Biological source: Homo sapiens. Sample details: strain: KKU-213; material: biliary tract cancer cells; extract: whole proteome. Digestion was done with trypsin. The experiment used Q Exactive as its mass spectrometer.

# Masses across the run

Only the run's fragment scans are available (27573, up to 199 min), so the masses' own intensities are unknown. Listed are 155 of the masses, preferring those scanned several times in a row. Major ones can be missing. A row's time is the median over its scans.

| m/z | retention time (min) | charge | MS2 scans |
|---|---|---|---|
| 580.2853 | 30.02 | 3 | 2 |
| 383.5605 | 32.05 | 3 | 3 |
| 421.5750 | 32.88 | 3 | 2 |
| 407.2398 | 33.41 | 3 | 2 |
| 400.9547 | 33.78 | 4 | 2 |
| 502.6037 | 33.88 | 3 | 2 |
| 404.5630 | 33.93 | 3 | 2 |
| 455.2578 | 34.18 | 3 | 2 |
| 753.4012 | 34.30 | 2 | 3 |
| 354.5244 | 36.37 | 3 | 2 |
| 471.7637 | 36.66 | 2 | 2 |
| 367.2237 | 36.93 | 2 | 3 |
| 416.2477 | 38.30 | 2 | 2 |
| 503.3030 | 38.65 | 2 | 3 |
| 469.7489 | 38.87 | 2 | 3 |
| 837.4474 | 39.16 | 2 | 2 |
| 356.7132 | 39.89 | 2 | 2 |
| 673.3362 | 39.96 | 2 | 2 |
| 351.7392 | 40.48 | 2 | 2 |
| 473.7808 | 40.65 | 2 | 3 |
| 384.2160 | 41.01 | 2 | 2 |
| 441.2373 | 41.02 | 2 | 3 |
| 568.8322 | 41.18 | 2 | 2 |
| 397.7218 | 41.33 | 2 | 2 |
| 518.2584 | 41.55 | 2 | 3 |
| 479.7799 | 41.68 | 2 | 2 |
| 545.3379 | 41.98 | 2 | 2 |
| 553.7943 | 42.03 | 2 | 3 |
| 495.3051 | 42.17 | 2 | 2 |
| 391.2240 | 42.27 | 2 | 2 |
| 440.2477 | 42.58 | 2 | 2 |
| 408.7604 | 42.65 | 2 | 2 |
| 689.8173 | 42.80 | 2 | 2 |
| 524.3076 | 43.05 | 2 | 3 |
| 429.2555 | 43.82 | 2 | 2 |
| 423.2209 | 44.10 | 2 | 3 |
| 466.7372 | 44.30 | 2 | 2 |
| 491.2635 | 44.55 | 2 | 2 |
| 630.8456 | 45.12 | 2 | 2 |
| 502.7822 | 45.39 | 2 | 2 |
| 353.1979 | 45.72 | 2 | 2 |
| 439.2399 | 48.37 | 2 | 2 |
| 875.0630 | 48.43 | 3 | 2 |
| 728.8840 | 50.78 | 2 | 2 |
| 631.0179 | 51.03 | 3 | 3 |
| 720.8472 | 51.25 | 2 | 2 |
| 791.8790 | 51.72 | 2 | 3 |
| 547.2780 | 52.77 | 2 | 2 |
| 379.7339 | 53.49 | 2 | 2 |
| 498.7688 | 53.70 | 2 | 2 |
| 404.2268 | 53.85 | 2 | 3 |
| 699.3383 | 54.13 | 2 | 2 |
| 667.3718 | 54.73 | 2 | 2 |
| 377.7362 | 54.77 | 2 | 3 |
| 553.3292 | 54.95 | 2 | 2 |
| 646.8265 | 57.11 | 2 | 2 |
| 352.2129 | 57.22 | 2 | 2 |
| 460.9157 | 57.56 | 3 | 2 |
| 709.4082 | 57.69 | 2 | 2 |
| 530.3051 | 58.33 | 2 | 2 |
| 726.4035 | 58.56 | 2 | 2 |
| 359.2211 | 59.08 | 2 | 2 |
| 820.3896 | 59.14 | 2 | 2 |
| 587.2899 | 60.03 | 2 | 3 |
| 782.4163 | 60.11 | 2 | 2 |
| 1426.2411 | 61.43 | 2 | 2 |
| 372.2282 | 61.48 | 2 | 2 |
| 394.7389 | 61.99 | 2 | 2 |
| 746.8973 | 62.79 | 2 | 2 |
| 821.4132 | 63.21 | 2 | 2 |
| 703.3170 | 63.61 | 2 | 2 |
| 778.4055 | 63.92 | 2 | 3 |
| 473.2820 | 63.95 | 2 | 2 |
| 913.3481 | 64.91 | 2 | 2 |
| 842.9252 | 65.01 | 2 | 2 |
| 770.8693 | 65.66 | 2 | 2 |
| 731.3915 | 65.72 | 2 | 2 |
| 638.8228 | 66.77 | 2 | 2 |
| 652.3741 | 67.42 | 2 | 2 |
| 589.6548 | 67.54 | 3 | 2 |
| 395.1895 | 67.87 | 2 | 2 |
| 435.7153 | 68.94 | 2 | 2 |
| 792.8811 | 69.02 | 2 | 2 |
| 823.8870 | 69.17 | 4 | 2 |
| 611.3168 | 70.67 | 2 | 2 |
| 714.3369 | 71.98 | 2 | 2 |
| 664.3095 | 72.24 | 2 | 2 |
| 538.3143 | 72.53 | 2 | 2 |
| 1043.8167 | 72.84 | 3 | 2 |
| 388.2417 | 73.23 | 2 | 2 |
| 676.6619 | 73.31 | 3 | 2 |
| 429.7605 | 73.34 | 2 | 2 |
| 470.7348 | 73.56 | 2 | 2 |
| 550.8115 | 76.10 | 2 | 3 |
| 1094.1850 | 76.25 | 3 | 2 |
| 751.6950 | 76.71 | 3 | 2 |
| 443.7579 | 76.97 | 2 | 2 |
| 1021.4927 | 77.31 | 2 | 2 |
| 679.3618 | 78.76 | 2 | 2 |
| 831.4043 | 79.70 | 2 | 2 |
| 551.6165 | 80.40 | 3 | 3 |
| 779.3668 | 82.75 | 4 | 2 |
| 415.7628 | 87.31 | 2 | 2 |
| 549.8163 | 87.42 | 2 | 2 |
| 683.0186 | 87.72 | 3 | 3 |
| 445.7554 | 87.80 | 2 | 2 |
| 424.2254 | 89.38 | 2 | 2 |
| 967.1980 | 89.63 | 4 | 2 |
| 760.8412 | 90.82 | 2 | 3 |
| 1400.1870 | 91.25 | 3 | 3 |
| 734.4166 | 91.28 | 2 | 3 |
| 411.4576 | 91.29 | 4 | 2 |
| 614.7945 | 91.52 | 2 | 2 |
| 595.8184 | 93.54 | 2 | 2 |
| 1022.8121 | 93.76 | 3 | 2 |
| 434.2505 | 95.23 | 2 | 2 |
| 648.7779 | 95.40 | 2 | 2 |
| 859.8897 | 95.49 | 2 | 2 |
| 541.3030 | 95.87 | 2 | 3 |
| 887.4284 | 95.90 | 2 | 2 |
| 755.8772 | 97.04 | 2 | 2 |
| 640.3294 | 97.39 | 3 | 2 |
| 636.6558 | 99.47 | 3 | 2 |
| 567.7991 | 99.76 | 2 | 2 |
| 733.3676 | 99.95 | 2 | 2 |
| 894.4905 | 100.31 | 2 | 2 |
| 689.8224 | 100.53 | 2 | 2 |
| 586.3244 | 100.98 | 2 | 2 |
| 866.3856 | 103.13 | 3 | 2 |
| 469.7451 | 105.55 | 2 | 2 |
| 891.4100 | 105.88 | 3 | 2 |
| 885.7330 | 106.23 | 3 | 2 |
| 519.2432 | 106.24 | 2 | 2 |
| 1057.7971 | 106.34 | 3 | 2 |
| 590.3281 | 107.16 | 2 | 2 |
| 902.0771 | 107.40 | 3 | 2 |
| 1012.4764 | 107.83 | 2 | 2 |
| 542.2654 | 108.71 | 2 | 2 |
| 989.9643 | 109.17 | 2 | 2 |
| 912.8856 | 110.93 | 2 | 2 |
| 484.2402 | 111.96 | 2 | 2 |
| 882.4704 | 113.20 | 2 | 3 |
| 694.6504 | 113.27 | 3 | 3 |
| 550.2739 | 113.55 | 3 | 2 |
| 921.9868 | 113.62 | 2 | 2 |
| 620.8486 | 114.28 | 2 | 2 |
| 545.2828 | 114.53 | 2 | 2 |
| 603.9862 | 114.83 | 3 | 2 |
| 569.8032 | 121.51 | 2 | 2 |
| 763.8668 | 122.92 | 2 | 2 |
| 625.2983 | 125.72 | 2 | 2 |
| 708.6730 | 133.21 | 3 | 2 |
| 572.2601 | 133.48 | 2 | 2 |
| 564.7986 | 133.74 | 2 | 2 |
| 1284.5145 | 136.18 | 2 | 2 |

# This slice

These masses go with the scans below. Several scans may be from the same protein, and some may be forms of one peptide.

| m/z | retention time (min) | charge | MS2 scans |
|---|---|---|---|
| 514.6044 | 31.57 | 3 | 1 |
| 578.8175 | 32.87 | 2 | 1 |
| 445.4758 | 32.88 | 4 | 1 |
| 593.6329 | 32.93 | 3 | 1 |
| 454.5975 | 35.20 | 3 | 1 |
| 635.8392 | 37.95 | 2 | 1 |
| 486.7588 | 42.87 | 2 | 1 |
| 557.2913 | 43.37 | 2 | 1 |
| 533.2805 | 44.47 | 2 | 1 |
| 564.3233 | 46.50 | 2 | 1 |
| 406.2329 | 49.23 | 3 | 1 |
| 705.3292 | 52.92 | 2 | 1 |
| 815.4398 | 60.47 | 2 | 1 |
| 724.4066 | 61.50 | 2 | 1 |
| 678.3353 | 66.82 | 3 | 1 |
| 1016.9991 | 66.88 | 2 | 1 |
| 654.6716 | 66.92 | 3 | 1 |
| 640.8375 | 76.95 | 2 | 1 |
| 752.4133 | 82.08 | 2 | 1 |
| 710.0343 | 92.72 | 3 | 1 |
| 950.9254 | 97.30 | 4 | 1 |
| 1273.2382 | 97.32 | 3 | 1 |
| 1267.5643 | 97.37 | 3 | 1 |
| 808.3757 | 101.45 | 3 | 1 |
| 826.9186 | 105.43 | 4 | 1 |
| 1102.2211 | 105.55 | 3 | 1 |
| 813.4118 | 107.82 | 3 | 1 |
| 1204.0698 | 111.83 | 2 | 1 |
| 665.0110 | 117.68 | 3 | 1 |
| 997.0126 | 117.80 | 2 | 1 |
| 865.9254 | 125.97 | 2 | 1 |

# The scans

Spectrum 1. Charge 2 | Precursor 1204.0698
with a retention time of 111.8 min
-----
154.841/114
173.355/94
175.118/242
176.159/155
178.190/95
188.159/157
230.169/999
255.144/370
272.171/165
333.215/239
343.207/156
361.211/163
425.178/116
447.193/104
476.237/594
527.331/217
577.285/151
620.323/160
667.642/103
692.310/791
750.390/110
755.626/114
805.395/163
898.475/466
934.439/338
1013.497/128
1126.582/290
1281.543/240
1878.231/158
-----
Candidates: {"(tmt)-MDTDLETMDLDQGGEALAPR": "99%"}
Protein: U5 small nuclear ribonucleoprotein 200 kDa helicase (SNRNP200, O75643)
What each peak is: 175.12 (y1), 230.17 (intact tag), 255.14 (y2-17), 272.17 (y2), 333.22 (a1), 343.21 (y3), 361.21 (b1), 476.24 (b2), 527.33 (y5), 577.29 (b3), 692.31 (b4), 805.40 (b5), 898.48 (y9), 934.44 (b6), 1013.50 (y10), 1126.58 (y11), 1281.54 (b9)

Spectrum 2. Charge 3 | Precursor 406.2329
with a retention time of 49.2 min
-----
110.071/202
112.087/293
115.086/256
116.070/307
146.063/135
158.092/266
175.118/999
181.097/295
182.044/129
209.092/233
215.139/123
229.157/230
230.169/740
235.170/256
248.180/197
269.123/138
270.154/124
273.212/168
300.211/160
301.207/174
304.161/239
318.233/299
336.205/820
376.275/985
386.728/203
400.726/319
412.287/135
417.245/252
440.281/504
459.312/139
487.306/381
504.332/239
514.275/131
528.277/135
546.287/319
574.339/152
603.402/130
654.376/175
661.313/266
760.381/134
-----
Candidates: {"(tmt)-ARVDELER": "99%"}
Protein: Collagen alpha-1(XVII) chain (COL17A1, Q9UMD9)
What each peak is: 112.09 (imm(R-17)), 158.09 (y1-17), 175.12 (y1), 229.16 (b2^2), 230.17 (intact tag), 273.21 (a1), 301.21 (b1), 304.16 (y2), 336.21 (b4^2), 400.73 (b5^2), 417.25 (y3), 440.28 (b2-17), 528.28 (y4-18), 546.29 (y4), 654.38 (b4-17), 661.31 (y5), 760.38 (y6)

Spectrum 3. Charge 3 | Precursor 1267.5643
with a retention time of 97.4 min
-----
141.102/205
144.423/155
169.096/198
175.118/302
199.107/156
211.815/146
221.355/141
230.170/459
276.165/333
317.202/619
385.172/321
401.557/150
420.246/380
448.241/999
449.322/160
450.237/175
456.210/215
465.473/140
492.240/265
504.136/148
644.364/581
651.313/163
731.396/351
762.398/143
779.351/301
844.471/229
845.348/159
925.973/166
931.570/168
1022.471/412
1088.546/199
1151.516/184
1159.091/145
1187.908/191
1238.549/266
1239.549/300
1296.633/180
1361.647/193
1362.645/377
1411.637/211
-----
Candidates: {"(tmt)-SMPVSLEDSGEPTSC(cam)PATDAETASEGSVESASETR": "90%"}
Protein: Death-inducer obliterator 1 (DIDO1, Q9BTC0)
What each peak is: 141.10 (int(PA-28)), 169.10 (int(PA)), 175.12 (y1), 199.11 (int(PT)), 230.17 (intact tag), 276.17 (y2), 317.20 (b1), 385.17 (int(GEPT)), 420.25 (a2), 448.24 (b2), 456.21 (int(PATDA)), 492.24 (y4), 644.36 (b4), 731.40 (b5), 779.35 (y7), 844.47 (b6), 1022.47 (y10), 1088.55 (b8), 1151.52 (y11), 1238.55 (y12), 1239.55 (y12 isotope), 1361.65 (b11)

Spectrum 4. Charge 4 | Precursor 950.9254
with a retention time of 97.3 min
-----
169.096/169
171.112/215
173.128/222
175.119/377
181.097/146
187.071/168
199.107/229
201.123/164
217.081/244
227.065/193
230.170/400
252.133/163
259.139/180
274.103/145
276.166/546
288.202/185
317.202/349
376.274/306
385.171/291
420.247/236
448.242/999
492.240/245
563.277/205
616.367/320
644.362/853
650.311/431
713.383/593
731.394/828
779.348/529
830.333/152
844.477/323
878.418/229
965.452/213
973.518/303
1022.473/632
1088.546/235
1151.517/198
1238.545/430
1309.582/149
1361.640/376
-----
The same neutral mass as scan 3, at another charge and at about the same time. Shared peaks include scan 3's b11, y1, y2, y4, y7, y10, y11 and y12.
Candidates: {"(tmt)-SMPVSLEDSGEPTSC(cam)PATDAETASEGSVESASETR": "99%"}
Protein: Death-inducer obliterator 1 (DIDO1, Q9BTC0)
What each peak is: 169.10 (int(PA)), 171.11 (int(PT-28)), 173.13 (int(SL-28)), 175.12 (y1), 181.10 (int(PT-18)), 187.07 (int(GE)), 199.11 (int(PT)), 201.12 (int(SL)), 217.08 (int(TD)), 230.17 (intact tag), 259.14 (y2-17), 274.10 (int(SGE)), 276.17 (y2), 317.20 (b1), 385.17 (int(GEPT)), 420.25 (a2), 448.24 (b2), 492.24 (y4), 563.28 (y5), 616.37 (a4), 644.36 (b4), 650.31 (y6), 713.38 (b5-18), 731.39 (b5), 779.35 (y7), 844.48 (b6), 878.42 (y8), 965.45 (y9), 973.52 (b7), 1022.47 (y10), 1088.55 (b8), 1151.52 (y11), 1238.55 (y12), 1309.58 (y13), 1361.64 (b11)

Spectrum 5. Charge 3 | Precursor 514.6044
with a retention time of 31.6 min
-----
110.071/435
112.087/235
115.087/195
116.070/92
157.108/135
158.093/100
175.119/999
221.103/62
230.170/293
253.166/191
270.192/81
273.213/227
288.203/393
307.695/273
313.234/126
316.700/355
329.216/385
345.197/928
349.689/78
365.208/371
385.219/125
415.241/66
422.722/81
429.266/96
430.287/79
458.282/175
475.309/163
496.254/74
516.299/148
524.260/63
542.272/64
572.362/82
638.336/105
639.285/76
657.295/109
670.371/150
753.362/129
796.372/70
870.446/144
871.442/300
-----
Candidates: {"(tmt)-DLRN(deam)DEHTRR": "99%"}
Protein: Transforming protein RhoA (RHOA, P61586)
What each peak is: 110.07 (imm(H)), 112.09 (imm(R-17)), 157.11 (y1-18), 158.09 (y1-17), 175.12 (y1), 230.17 (intact tag), 270.19 (int(LR)), 307.70 (b3^2), 345.20 (b1), 349.69 (y5^2), 365.21 (b4^2), 385.22 (int(LRN(deam))), 415.24 (y3-17), 422.72 (b5^2), 430.29 (a2), 458.28 (b2), 524.26 (int(EHTR)), 796.37 (y6-17)

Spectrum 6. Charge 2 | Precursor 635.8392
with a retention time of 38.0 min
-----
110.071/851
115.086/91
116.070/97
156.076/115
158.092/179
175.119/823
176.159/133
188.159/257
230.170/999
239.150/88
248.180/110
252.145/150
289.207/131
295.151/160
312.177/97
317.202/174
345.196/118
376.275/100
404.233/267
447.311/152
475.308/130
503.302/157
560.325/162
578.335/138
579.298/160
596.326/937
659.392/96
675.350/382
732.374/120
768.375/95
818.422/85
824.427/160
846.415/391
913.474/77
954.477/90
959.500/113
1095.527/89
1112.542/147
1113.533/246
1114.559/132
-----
Candidates: {"(tmt)-SSVGN(deam)GNLHR": "99%"}
Protein: Plakophilin-2 (PKP2, Q99959)
What each peak is: 110.07 (imm(H)), 158.09 (y1-17), 175.12 (y1), 230.17 (intact tag), 289.21 (a1), 295.15 (y2-17), 312.18 (y2), 317.20 (b1), 404.23 (b2), 475.31 (a3), 503.30 (b3), 560.33 (b4), 579.30 (y5-17), 596.33 (y5), 675.35 (b5), 732.37 (b6), 768.38 (y7), 818.42 (a7), 846.42 (b7), 954.48 (y9), 959.50 (b8)

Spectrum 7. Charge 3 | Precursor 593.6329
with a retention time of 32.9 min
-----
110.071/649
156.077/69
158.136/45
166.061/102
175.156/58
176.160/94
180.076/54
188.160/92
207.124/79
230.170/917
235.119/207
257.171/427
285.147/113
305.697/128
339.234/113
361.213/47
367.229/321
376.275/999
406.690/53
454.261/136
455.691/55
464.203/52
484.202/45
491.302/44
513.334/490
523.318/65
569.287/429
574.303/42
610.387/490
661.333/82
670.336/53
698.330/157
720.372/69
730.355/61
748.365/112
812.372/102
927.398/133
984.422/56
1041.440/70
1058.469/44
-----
Candidates: {"(tmt)-HSDENDGGQPHK(tmt)": "99%"}
Protein: Nuclear cap-binding protein subunit 1 (NCBP1, Q09161)
What each peak is: 110.07 (imm(H)), 207.12 (int(PH-28)), 230.17 (intact tag), 235.12 (int(PH)), 257.17 (y2^2), 285.15 (b3^2), 305.70 (y3^2), 339.23 (a1), 361.21 (y4-17^2), 367.23 (b1), 376.28 (y1), 406.69 (b5^2), 454.26 (b2), 455.69 (b6-17^2), 464.20 (b6^2), 484.20 (b7-17^2), 513.33 (y2), 569.29 (b3), 610.39 (y3), 670.34 (a4), 698.33 (b4), 812.37 (b5), 927.40 (b6), 984.42 (b7), 1041.44 (b8)

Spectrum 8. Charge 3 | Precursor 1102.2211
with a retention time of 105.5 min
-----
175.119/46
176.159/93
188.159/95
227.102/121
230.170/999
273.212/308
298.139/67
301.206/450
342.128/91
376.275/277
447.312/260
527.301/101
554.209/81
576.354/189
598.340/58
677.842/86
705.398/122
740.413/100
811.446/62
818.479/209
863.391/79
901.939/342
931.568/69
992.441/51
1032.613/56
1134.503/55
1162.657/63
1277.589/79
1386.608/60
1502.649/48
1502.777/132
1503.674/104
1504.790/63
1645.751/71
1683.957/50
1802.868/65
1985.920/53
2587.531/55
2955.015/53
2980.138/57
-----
Candidates: {"(tmt)-APEAAAAEREEVAYDPEDETILEEAK(tmt)": "99%"}
Protein: Death-inducer obliterator 1 (DIDO1, Q9BTC0)
What each peak is: 227.10 (int(PE)), 230.17 (intact tag), 273.21 (a1), 298.14 (int(PEA)), 301.21 (b1), 342.13 (int(DPE)), 376.28 (y1), 447.31 (y2), 527.30 (b3), 576.35 (y3), 598.34 (b4), 677.84 (b11^2), 705.40 (y4), 740.41 (b6), 811.45 (b7), 818.48 (y5), 901.94 (b15^2), 931.57 (y6), 1032.61 (y7), 1502.78 (y11), 1802.87 (b15)

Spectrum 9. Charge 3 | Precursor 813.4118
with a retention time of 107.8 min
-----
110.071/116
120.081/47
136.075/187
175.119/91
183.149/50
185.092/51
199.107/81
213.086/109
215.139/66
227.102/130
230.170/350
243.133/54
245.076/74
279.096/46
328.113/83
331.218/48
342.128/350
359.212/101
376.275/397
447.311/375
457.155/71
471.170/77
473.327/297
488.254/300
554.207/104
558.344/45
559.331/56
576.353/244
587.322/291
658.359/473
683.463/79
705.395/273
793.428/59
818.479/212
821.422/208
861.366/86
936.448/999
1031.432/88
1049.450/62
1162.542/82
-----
Against scan 8, the neutral mass is about 866.43 Da lighter. Shared peaks include that scan's y1, y2, y3, y4 and y5. Shifted by that mass: scan 8's b15 to 936.45 (b6 here).
Candidates: {"(tmt)-EEVAYDPEDETILEEAK(tmt)": "99%"}
Protein: Death-inducer obliterator 1 (DIDO1, Q9BTC0)
What each peak is: 136.08 (imm(Y)), 185.09 (int(DP-28)), 199.11 (int(PE-28)), 213.09 (int(DP)), 215.14 (int(TI)), 227.10 (int(PE)), 230.17 (intact tag), 243.13 (int(LE)), 245.08 (int(ED)), 279.10 (int(YD)), 331.22 (a1), 342.13 (int(DPE)), 359.21 (b1), 376.28 (y1), 447.31 (y2), 457.16 (int(DPED)), 471.17 (int(PEDE)), 488.25 (b2), 558.34 (y3-18), 559.33 (a3), 576.35 (y3), 587.32 (b3), 658.36 (b4), 705.40 (y4), 793.43 (a5), 818.48 (y5), 821.42 (b5), 936.45 (b6), 1162.54 (b8)

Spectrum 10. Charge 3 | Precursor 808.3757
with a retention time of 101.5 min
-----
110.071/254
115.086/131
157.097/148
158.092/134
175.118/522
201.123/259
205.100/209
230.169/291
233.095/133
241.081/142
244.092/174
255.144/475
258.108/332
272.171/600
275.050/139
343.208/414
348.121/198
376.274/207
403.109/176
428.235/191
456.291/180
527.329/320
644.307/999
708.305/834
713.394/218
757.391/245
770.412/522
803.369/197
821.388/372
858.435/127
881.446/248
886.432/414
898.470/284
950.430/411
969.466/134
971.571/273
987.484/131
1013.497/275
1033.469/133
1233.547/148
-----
Compared with scan 1, this peptide measures about 15.98 Da heavier. Shared peaks include that scan's y1, y2, y3, y5, y9 and y10. Shifted by that mass: scan 1's b4 to 708.31, b5 to 821.39, b6 to 950.43.
Candidates: {"(tmt)-M(ox)DTDLETMDLDQGGEALAPR": "90%"}
Protein: U5 small nuclear ribonucleoprotein 200 kDa helicase (SNRNP200, O75643)
What each peak is: 158.09 (y1-17), 175.12 (y1), 205.10 (int(TM-28)), 230.17 (intact tag), 233.10 (int(TM)), 244.09 (int(DQ)), 255.14 (y2-17), 258.11 (int(GEA)), 272.17 (y2), 343.21 (y3), 348.12 (int(TMD)), 428.24 (b2-64), 456.29 (y4), 527.33 (y5), 644.31 (b4-64), 708.31 (b4), 713.39 (y7), 757.39 (b5-64), 770.41 (y8), 821.39 (b5), 881.45 (y9-17), 886.43 (b6-64), 898.47 (y9), 950.43 (b6), 987.48 (b7-64), 1013.50 (y10), 1033.47 (b7-18), 1233.55 (b9-64)

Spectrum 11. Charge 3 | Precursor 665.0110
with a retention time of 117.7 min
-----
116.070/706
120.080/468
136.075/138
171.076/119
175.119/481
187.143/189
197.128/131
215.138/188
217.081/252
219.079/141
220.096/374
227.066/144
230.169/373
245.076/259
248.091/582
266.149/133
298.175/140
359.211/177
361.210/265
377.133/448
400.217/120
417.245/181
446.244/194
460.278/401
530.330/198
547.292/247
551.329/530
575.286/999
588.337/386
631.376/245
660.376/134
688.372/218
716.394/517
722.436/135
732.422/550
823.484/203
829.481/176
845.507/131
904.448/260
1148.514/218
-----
Candidates: {"(tmt)-ESELTDEDITTILER": "99%"}
Protein: SWI/SNF-related matrix-associated actin-dependent regulator of chromatin subfamily A member 1 (SMARCA1, P28370)
What each peak is: 175.12 (y1), 230.17 (intact tag), 359.21 (b1), 400.22 (y3-17), 417.25 (y3), 446.24 (b2), 530.33 (y4), 547.29 (a3), 575.29 (b3), 631.38 (y5), 660.38 (a4), 688.37 (b4), 732.42 (y6), 845.51 (y7), 904.45 (b6), 1148.51 (b8)

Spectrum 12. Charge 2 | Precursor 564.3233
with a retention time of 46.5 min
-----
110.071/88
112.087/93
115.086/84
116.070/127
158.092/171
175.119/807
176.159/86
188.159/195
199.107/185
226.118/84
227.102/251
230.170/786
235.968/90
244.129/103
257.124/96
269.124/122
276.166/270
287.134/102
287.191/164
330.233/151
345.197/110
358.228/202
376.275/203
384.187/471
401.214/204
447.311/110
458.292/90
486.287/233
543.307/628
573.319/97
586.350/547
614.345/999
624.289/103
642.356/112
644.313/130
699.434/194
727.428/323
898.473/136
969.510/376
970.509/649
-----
Candidates: {"(tmt)-GAQGALPER": "99%"}
Protein: Death-inducer obliterator 1 (DIDO1, Q9BTC0)
What each peak is: 112.09 (imm(R-17)), 158.09 (y1-17), 175.12 (y1), 199.11 (int(PE-28)), 227.10 (int(PE)), 230.17 (intact tag), 257.12 (int(AQG)), 287.13 (y2-17), 287.19 (b1), 330.23 (a2), 358.23 (b2), 384.19 (y3-17), 401.21 (y3), 458.29 (a3), 486.29 (b3), 543.31 (b4), 586.35 (a5), 614.35 (b5), 642.36 (y6), 699.43 (a6), 727.43 (b6)

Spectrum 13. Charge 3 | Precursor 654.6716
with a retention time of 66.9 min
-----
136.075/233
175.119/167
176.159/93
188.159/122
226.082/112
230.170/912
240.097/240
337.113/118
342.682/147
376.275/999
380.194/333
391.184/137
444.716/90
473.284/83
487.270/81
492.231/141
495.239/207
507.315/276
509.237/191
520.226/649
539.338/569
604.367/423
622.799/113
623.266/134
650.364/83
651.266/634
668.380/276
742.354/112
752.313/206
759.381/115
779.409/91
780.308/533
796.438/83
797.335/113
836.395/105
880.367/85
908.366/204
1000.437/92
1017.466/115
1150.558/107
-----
Candidates: {"(tmt)-EREDEELNNPMK(tmt)": "99%"}
Protein: Splicing factor YJU2 (YJU2, Q9BW85)
What each peak is: 230.17 (intact tag), 376.28 (y1), 380.19 (b4^2), 444.72 (b5^2), 507.32 (y2), 509.24 (b6^2), 604.37 (y3), 622.80 (b8^2), 742.35 (b4-17), 759.38 (b4), 1000.44 (b6-17), 1017.47 (b6)

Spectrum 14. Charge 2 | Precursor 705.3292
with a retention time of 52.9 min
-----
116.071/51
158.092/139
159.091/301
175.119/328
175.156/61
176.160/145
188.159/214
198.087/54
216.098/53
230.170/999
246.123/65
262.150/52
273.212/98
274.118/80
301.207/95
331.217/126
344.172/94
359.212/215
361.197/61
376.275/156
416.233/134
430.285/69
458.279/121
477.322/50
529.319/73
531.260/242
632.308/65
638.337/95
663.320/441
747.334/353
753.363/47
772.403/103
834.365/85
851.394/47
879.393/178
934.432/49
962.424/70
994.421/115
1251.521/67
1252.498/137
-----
Candidates: {"(tmt)-ADDTDSQSWR": "99%"}
Protein: Isoform 8 of Filamin-B (FLNB, O75369-8)
What each peak is: 158.09 (y1-17), 159.09 (imm(W)), 175.12 (y1), 198.09 (int(SQ-18)), 216.10 (int(SQ)), 230.17 (intact tag), 246.12 (int(SW-28)), 273.21 (a1), 274.12 (int(SW)), 301.21 (b1), 344.17 (y2-17), 361.20 (y2), 416.23 (b2), 531.26 (b3), 632.31 (b4), 663.32 (y5), 747.33 (b5), 834.37 (b6), 879.39 (y7), 934.43 (a7), 962.42 (b7), 994.42 (y8)

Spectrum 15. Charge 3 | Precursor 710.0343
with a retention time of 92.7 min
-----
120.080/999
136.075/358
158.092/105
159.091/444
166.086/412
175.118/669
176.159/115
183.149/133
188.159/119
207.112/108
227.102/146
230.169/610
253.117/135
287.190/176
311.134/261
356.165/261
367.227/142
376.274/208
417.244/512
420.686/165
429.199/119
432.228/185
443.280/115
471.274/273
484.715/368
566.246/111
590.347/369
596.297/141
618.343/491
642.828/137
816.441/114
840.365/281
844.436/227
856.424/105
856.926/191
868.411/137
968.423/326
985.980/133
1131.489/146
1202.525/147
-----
Candidates: {"(tmt)-GPSFPEPLREEQDLER": "90%"}
Protein: Uroporphyrinogen decarboxylase (UROD, P06132)
What each peak is: 120.08 (imm(F)), 158.09 (y1-17), 175.12 (y1), 230.17 (intact tag), 287.19 (b1), 417.24 (y3), 443.28 (a3), 471.27 (b3), 590.35 (a4), 618.34 (b4), 642.83 (y10^2), 816.44 (a6), 844.44 (b6), 856.42 (b13^2), 856.93 (b13^2 isotope)

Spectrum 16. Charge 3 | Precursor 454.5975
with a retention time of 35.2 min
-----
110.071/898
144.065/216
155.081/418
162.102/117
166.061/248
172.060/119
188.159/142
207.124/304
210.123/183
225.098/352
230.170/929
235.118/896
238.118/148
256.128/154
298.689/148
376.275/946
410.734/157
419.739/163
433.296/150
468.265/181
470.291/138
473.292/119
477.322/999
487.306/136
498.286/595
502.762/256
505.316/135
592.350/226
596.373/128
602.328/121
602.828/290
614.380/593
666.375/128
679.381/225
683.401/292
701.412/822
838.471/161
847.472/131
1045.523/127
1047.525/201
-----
Candidates: {"(tmt)-ERPASSEK(tmt)": "99%"}
Protein: Death-inducer obliterator 1 (DIDO1, Q9BTC0)
What each peak is: 230.17 (intact tag), 238.12 (int(PAS-18)), 256.13 (int(PAS)), 376.28 (y1), 487.31 (y2-18), 498.29 (b2-17), 505.32 (y2), 592.35 (y3), 666.38 (b4-17), 679.38 (y4), 683.40 (b4), 847.47 (y6)

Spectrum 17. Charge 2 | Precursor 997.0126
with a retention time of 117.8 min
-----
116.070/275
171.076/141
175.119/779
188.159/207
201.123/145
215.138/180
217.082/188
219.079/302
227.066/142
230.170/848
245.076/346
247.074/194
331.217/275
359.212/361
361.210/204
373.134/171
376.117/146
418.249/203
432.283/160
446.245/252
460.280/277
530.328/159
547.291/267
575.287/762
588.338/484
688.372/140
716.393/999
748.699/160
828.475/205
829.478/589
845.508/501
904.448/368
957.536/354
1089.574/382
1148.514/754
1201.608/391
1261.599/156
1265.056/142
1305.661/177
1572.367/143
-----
Same neutral mass as scan 11, in a different charge state and at about the same time. Shared peaks include that scan's b2, b3, b4, b6, b8, y1, y4 and y7.
Candidates: {"(tmt)-ESELTDEDITTILER": "99%"}
Protein: SWI/SNF-related matrix-associated actin-dependent regulator of chromatin subfamily A member 1 (SMARCA1, P28370)
What each peak is: 175.12 (y1), 215.14 (int(LT)), 217.08 (int(SE)), 227.07 (int(DE-18)), 230.17 (intact tag), 245.08 (int(DE)), 331.22 (a1), 359.21 (b1), 418.25 (a2), 446.25 (b2), 530.33 (y4), 547.29 (a3), 575.29 (b3), 688.37 (b4), 828.48 (y7-17), 845.51 (y7), 904.45 (b6), 1089.57 (y9), 1148.51 (b8), 1261.60 (b9), 1305.66 (y11)

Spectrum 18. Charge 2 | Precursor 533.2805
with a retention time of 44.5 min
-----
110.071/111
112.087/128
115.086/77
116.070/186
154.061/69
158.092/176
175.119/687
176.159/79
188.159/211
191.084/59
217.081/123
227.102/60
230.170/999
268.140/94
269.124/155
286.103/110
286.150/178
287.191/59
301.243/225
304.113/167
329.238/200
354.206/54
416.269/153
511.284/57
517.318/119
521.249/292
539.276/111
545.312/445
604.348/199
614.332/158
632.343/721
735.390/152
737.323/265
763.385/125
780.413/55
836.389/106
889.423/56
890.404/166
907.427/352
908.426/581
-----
Candidates: {"(tmt)-VSESMQR": "99%"}
Protein: Collagen alpha-1(XVII) chain (COL17A1, Q9UMD9)
What each peak is: 112.09 (imm(R-17)), 158.09 (y1-17), 175.12 (y1), 217.08 (int(SE)), 230.17 (intact tag), 286.10 (int(SES-18)), 286.15 (y2-17), 301.24 (a1), 304.11 (int(SES)), 329.24 (b1), 416.27 (b2), 517.32 (a3), 521.25 (y4), 545.31 (b3), 604.35 (a4), 614.33 (b4-18), 632.34 (b4), 735.39 (a5), 737.32 (y6), 763.39 (b5)

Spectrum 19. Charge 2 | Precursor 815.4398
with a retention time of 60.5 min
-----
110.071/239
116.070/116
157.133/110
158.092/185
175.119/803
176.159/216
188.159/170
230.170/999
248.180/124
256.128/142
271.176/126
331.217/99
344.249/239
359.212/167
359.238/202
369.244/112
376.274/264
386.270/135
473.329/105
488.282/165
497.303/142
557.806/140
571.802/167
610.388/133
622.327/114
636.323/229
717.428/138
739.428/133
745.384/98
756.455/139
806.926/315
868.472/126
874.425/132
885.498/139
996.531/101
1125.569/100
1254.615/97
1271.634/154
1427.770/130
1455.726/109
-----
Candidates: {"(tmt)-RQLEEQEEALR": "99%"}
Protein: Death-inducer obliterator 1 (DIDO1, Q9BTC0)
What each peak is: 158.09 (y1-17), 175.12 (y1), 230.17 (intact tag), 271.18 (y2-17), 359.24 (y3), 386.27 (b1), 488.28 (y4), 497.30 (b2-17), 571.80 (b7^2), 610.39 (b3-17), 636.32 (b8^2), 739.43 (b4-17), 745.38 (y6), 756.46 (b4), 806.93 (p-17^2), 868.47 (b5-17), 874.43 (y7), 885.50 (b5), 996.53 (b6-17), 1125.57 (b7-17), 1254.62 (b8-17), 1271.63 (b8)

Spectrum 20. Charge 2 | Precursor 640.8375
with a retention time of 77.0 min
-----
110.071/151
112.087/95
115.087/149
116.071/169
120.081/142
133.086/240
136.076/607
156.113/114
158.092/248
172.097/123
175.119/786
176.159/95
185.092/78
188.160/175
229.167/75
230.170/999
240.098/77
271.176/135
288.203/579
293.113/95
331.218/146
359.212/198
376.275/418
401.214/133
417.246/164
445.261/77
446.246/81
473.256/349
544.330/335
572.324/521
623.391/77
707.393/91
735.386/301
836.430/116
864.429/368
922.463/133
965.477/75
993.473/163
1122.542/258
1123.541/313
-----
Candidates: {"(tmt)-ENVYEELR": "99%"}
Protein: SWI/SNF-related matrix-associated actin-dependent regulator of chromatin subfamily A member 1 (SMARCA1, P28370)
What each peak is: 112.09 (imm(R-17)), 136.08 (imm(Y)), 158.09 (y1-17), 175.12 (y1), 230.17 (intact tag), 271.18 (y2-17), 288.20 (y2), 293.11 (int(YE)), 331.22 (a1), 359.21 (b1), 417.25 (y3), 445.26 (a2), 473.26 (b2), 544.33 (a3), 572.32 (b3), 707.39 (a4), 735.39 (b4), 836.43 (a5), 864.43 (b5), 922.46 (y7), 965.48 (a6), 993.47 (b6)

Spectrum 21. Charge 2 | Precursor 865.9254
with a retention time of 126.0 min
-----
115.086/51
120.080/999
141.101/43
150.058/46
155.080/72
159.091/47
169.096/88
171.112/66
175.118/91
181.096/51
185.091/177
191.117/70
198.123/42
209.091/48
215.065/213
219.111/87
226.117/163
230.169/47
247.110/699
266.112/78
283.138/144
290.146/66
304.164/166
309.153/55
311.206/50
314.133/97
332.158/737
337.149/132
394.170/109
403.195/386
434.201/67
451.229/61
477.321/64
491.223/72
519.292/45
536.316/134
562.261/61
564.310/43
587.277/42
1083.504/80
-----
Candidates: no reliable match

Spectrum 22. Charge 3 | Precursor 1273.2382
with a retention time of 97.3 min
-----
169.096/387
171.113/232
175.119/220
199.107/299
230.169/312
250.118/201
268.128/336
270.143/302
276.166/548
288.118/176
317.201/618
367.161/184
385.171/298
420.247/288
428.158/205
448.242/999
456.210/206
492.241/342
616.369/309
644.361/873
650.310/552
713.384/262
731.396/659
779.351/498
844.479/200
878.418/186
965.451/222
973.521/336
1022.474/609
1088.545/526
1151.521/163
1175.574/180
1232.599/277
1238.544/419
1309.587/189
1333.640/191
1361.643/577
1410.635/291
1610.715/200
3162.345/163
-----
Candidates: {"(tmt)-SMPVSLEDSGEP(ox)TSC(cam)PATDAETASEGSVESASETR picked at isotope +1": "45%", "(tmt)-SMPVSLEDSGEPTSC(cam)P(ox)ATDAETASEGSVESASETR picked at isotope +1": "45%"}
The doubt is over which residue is modified.
Protein: Death-inducer obliterator 1 (DIDO1, Q9BTC0)
What each peak is, assuming the first: 169.10 (int(PA)), 175.12 (y1), 230.17 (intact tag), 270.14 (int(PAT)), 276.17 (y2), 288.12 (int(ATD)), 317.20 (b1), 385.17 (int(PATD)), 420.25 (a2), 448.24 (b2), 456.21 (int(PATDA)), 492.24 (y4), 616.37 (a4), 644.36 (b4), 650.31 (y6), 713.38 (b5-18), 731.40 (b5), 779.35 (y7), 844.48 (b6), 878.42 (y8), 965.45 (y9), 973.52 (b7), 1022.47 (y10), 1088.55 (b8), 1151.52 (y11), 1175.57 (b9), 1232.60 (b10), 1238.54 (y12), 1309.59 (y13), 1333.64 (a11), 1361.64 (b11), 1410.64 (y14), 1610.72 (y16)

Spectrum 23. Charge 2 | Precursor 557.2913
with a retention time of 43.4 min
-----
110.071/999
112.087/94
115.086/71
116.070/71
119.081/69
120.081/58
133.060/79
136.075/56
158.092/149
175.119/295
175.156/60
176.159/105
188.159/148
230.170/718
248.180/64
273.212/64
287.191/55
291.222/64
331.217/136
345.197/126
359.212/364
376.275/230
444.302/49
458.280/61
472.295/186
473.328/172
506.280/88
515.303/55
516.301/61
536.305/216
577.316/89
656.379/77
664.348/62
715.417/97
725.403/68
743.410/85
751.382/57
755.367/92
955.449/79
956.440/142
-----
Candidates: {"(tmt)-EFASSSTR": "99%"}
Protein: Collagen alpha-1(XVII) chain (COL17A1, Q9UMD9)
What each peak is: 112.09 (imm(R-17)), 120.08 (imm(F)), 158.09 (y1-17), 175.12 (y1), 230.17 (intact tag), 331.22 (a1), 359.21 (b1), 506.28 (b2), 577.32 (b3), 664.35 (b4), 751.38 (b5), 755.37 (y7)

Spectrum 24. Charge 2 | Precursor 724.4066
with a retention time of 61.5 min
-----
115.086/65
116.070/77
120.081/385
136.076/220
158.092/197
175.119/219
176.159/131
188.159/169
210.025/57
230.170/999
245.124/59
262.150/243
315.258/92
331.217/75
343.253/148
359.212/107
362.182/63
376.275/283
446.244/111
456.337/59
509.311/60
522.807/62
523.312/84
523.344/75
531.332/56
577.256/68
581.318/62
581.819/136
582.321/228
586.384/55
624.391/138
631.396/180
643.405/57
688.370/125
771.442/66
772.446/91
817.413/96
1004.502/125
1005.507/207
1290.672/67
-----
Candidates: {"(tmt)-ESIEEPSAK(tmt)": "99%"}
Protein: U5 small nuclear ribonucleoprotein 200 kDa helicase (SNRNP200, O75643)
What each peak is: 230.17 (intact tag), 331.22 (a1), 359.21 (b1), 376.28 (y1), 446.24 (b2), 531.33 (a3), 631.40 (y4), 688.37 (b4), 817.41 (b5)

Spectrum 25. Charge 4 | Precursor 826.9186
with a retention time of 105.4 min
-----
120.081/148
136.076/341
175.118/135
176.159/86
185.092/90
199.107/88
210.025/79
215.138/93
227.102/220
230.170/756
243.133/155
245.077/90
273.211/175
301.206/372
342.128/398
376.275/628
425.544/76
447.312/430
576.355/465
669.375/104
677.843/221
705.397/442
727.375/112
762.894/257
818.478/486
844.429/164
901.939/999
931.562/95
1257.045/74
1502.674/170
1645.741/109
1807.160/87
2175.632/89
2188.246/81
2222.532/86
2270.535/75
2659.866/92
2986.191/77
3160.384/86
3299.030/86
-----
Same neutral mass as scan 8, at another charge and at about the same time. Shared peaks include that scan's b11^2, b15^2, y1, y2, y3, y4, y5 and y6.
Candidates: {"(tmt)-APEAAAAEREEVAYDPEDETILEEAK(tmt)": "99%"}
Protein: Death-inducer obliterator 1 (DIDO1, Q9BTC0)
What each peak is: 136.08 (imm(Y)), 199.11 (int(PE-28)), 215.14 (int(TI)), 227.10 (int(PE)), 230.17 (intact tag), 243.13 (int(LE)), 245.08 (int(ED)), 273.21 (a1), 301.21 (b1), 342.13 (int(DPE)), 376.28 (y1), 447.31 (y2), 576.36 (y3), 669.38 (b5), 677.84 (b11^2), 705.40 (y4), 727.38 (b12^2), 762.89 (b13^2), 818.48 (y5), 844.43 (b14^2), 901.94 (b15^2), 931.56 (y6)

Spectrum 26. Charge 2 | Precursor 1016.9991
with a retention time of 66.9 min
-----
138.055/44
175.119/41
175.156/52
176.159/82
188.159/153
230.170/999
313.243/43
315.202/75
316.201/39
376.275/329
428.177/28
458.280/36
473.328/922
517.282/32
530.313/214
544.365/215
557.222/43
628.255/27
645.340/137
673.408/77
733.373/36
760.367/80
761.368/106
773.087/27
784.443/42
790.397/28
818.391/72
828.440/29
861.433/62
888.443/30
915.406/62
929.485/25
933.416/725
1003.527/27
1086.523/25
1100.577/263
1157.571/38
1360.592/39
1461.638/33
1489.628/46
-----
Candidates: {"(ac)-MDDK(tmt)GDPSNEEAPK(tmt)": "99%"}
Protein: Death-inducer obliterator 1 (DIDO1, Q9BTC0)
What each peak is: 230.17 (intact tag), 376.28 (y1), 428.18 (int(PSNE)), 473.33 (y2), 530.31 (int(DK(tmt)G)), 544.37 (y3), 557.22 (int(PSNEE)), 628.26 (int(PSNEEA)), 645.34 (int(DDK(tmt)G)), 673.41 (y4), 733.37 (a4), 761.37 (b4), 784.44 (y5-18), 790.40 (a5), 818.39 (b5), 915.41 (b6-18), 933.42 (b6), 1003.53 (y7), 1100.58 (y8), 1360.59 (b10), 1461.64 (a11), 1489.63 (b11)

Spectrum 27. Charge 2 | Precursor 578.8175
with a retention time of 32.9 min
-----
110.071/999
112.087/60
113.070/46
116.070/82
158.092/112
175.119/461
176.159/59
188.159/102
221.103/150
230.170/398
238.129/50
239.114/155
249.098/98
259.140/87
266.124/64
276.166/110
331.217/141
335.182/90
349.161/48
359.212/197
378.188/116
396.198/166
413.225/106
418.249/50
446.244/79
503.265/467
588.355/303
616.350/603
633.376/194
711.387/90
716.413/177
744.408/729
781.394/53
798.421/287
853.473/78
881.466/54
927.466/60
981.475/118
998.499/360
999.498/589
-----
Candidates: {"(tmt)-ESGLQHTR": "99%"}
Protein: Plakophilin-2 (PKP2, Q99959)
What each peak is: 110.07 (imm(H)), 112.09 (imm(R-17)), 158.09 (y1-17), 175.12 (y1), 221.10 (int(HT-18)), 230.17 (intact tag), 238.13 (int(QH-28)), 239.11 (int(HT)), 259.14 (y2-17), 266.12 (int(QH)), 276.17 (y2), 331.22 (a1), 359.21 (b1), 396.20 (y3-17), 413.23 (y3), 418.25 (a2), 446.24 (b2), 503.27 (b3), 588.36 (a4), 616.35 (b4), 711.39 (y6), 716.41 (a5), 744.41 (b5), 781.39 (y7-17), 798.42 (y7), 853.47 (a6), 881.47 (b6)

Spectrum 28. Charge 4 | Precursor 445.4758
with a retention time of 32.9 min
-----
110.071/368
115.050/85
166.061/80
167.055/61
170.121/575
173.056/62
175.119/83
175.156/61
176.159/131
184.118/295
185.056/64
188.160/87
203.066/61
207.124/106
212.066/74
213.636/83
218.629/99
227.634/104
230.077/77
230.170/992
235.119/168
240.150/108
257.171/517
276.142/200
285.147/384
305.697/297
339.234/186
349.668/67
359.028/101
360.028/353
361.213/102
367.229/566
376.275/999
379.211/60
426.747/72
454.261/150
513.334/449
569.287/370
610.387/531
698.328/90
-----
The same neutral mass as scan 7, in a different charge state and at about the same time. Shared peaks include scan 7's b3, b3^2, b4, y1, y2, y2^2, y3 and y3^2.
Candidates: {"(tmt)-HSDENDGGQPHK(tmt)": "99%"}
Protein: Nuclear cap-binding protein subunit 1 (NCBP1, Q09161)
What each peak is: 110.07 (imm(H)), 115.05 (int(GG)), 173.06 (int(DG)), 184.12 (b1^2), 185.06 (int(SD-18)), 203.07 (int(SD)), 207.12 (int(PH-28)), 218.63 (b2-18^2), 227.63 (b2^2), 230.08 (int(ND)), 230.17 (intact tag), 235.12 (int(PH)), 257.17 (y2^2), 276.14 (b3-18^2), 285.15 (b3^2), 305.70 (y3^2), 339.23 (a1), 349.67 (b4^2), 361.21 (y4-17^2), 367.23 (b1), 376.28 (y1), 426.75 (y6^2), 454.26 (b2), 513.33 (y2), 569.29 (b3), 610.39 (y3), 698.33 (b4)

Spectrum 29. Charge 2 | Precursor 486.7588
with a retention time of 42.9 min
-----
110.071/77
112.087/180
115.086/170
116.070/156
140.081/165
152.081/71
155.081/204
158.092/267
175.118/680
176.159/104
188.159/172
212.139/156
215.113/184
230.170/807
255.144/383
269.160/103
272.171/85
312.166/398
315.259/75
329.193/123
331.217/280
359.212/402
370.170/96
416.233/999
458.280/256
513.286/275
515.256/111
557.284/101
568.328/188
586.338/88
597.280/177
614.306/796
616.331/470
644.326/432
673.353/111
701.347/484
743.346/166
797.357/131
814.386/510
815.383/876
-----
Candidates: {"(tmt)-EGPMGPR": "99%"}
Protein: Collagen alpha-1(XVII) chain (COL17A1, Q9UMD9)
What each peak is: 112.09 (imm(R-17)), 155.08 (int(GP)), 158.09 (y1-17), 175.12 (y1), 230.17 (intact tag), 255.14 (y2-17), 272.17 (y2), 312.17 (y3-17), 329.19 (y3), 331.22 (a1), 359.21 (b1), 416.23 (b2), 513.29 (b3), 557.28 (y5), 597.28 (y6-17), 614.31 (y6), 616.33 (a4), 644.33 (b4), 673.35 (a5), 701.35 (b5)

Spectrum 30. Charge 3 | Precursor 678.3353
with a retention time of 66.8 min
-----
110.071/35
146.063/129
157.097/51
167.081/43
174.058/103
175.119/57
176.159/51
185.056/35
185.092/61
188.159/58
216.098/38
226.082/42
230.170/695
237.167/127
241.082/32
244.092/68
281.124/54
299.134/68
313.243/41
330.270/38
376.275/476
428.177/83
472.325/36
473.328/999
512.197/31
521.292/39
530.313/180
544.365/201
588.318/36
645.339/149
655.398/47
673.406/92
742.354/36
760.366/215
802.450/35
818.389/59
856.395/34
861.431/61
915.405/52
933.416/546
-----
The same neutral mass as scan 26, in a different charge state and at about the same time. Recurring here: that scan's b5, b6, y1, y2, y3 and y4.
Candidates: {"(ac)-MDDK(tmt)GDPSNEEAPK(tmt)": "99%"}
Protein: Death-inducer obliterator 1 (DIDO1, Q9BTC0)
What each peak is: 146.06 (a1), 157.10 (int(PS-28)), 167.08 (int(PS-18)), 174.06 (b1), 185.09 (int(PS)), 216.10 (int(NE-28)), 226.08 (int(NE-18)), 230.17 (intact tag), 237.17 (y2^2), 244.09 (int(NE)), 281.12 (int(PSN-18)), 299.13 (int(PSN)), 376.28 (y1), 428.18 (int(PSNE)), 473.33 (y2), 530.31 (int(DK(tmt)G)), 544.37 (y3), 588.32 (int(DDK(tmt))), 645.34 (int(DDK(tmt)G)), 655.40 (y4-18), 673.41 (y4), 802.45 (y5), 818.39 (b5), 915.41 (b6-18), 933.42 (b6)

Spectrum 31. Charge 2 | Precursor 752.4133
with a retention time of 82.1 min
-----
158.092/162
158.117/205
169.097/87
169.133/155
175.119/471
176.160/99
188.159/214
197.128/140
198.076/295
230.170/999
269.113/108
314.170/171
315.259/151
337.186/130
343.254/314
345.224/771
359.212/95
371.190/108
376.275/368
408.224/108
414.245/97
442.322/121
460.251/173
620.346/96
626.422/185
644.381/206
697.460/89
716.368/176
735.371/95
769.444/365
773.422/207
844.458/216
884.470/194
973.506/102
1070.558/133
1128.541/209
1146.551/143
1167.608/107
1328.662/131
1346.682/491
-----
Candidates: {"(tmt)-LVSDEAVTN(deam)GLR": "99%"}
Protein: Vang-like protein 1 (VANGL1, Q8TAA9)
What each peak is: 158.09 (y1-17), 175.12 (y1), 230.17 (intact tag), 315.26 (a1), 343.25 (b1), 345.22 (y3), 442.32 (b2), 460.25 (y4), 644.38 (b4), 773.42 (b5), 844.46 (b6)

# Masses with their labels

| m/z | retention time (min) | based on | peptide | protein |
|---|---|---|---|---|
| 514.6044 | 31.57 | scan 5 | (tmt)-DLRN(deam)DEHTRR | RHOA |
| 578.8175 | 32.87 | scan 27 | (tmt)-ESGLQHTR | PKP2 |
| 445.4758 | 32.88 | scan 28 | (tmt)-HSDENDGGQPHK(tmt) | NCBP1 |
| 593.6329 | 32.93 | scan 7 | (tmt)-HSDENDGGQPHK(tmt) | NCBP1 |
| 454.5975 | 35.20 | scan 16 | (tmt)-ERPASSEK(tmt) | DIDO1 |
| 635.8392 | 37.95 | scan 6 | (tmt)-SSVGN(deam)GNLHR | PKP2 |
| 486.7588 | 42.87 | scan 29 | (tmt)-EGPMGPR | COL17A1 |
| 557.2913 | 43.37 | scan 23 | (tmt)-EFASSSTR | COL17A1 |
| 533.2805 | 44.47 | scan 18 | (tmt)-VSESMQR | COL17A1 |
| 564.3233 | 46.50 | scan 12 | (tmt)-GAQGALPER | DIDO1 |
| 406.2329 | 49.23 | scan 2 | (tmt)-ARVDELER | COL17A1 |
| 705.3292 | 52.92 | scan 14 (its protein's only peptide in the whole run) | (tmt)-ADDTDSQSWR | FLNB (rests on one peptide) |
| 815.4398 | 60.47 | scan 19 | (tmt)-RQLEEQEEALR | DIDO1 |
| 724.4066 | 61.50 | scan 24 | (tmt)-ESIEEPSAK(tmt) | SNRNP200 |
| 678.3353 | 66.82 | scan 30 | (ac)-MDDK(tmt)GDPSNEEAPK(tmt) | DIDO1 |
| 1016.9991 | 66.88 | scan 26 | (ac)-MDDK(tmt)GDPSNEEAPK(tmt) | DIDO1 |
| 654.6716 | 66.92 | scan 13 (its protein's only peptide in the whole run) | (tmt)-EREDEELNNPMK(tmt) | YJU2 (rests on one peptide) |
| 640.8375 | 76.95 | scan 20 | (tmt)-ENVYEELR | SMARCA1 |
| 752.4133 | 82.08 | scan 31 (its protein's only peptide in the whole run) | (tmt)-LVSDEAVTN(deam)GLR | VANGL1 (rests on one peptide) |
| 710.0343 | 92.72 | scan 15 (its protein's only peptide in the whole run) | (tmt)-GPSFPEPLREEQDLER | UROD (rests on one peptide) |
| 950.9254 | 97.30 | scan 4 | (tmt)-SMPVSLEDSGEPTSC(cam)PATDAETASEGSVESASETR | DIDO1 |
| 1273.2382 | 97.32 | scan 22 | (tmt)-SMPVSLEDSGEP(ox)TSC(cam)PATDAETASEGSVESASETR picked at isotope +1 (site uncertain) | DIDO1 |
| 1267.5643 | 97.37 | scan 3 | (tmt)-SMPVSLEDSGEPTSC(cam)PATDAETASEGSVESASETR | DIDO1 |
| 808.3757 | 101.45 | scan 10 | (tmt)-M(ox)DTDLETMDLDQGGEALAPR | SNRNP200 |
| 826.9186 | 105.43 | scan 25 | (tmt)-APEAAAAEREEVAYDPEDETILEEAK(tmt) | DIDO1 |
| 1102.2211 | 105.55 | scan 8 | (tmt)-APEAAAAEREEVAYDPEDETILEEAK(tmt) | DIDO1 |
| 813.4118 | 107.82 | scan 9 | (tmt)-EEVAYDPEDETILEEAK(tmt) | DIDO1 |
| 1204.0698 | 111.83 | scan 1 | (tmt)-MDTDLETMDLDQGGEALAPR | SNRNP200 |
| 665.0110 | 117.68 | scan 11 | (tmt)-ESELTDEDITTILER | SMARCA1 |
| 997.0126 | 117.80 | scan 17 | (tmt)-ESELTDEDITTILER | SMARCA1 |
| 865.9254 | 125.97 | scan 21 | unassigned | - |

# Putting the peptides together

- Scans 1, 10 and 24: 2 peptides of U5 small nuclear ribonucleoprotein 200 kDa helicase (SNRNP200, O75643). These scans cover residues 387-406 and 1050-1058 of its 2136 residues.
- Scans 2, 18, 23 and 29: 4 peptides of Collagen alpha-1(XVII) chain (COL17A1, Q9UMD9). These scans cover residues 125-132, 497-504, 626-632 and 1380-1386 of its 1497 residues.
- Scans 3, 4, 8, 9, 12, 16, 19, 22, 25, 26 and 30: 7 peptides of Death-inducer obliterator 1 (DIDO1, Q9BTC0). These scans cover residues 1-14, 88-122, 134-141, 1413-1438, 1491-1501 and 1585-1593 of its 2240 residues.
- Scans 6 and 27: 2 peptides of Plakophilin-2 (PKP2, Q99959). These scans cover residues 70-79 and 728-735 of its 881 residues.
- Scans 11, 17 and 20: 2 peptides of SWI/SNF-related matrix-associated actin-dependent regulator of chromatin subfamily A member 1 (SMARCA1, P28370). These scans cover residues 669-683 and 970-977 of its 1042 residues.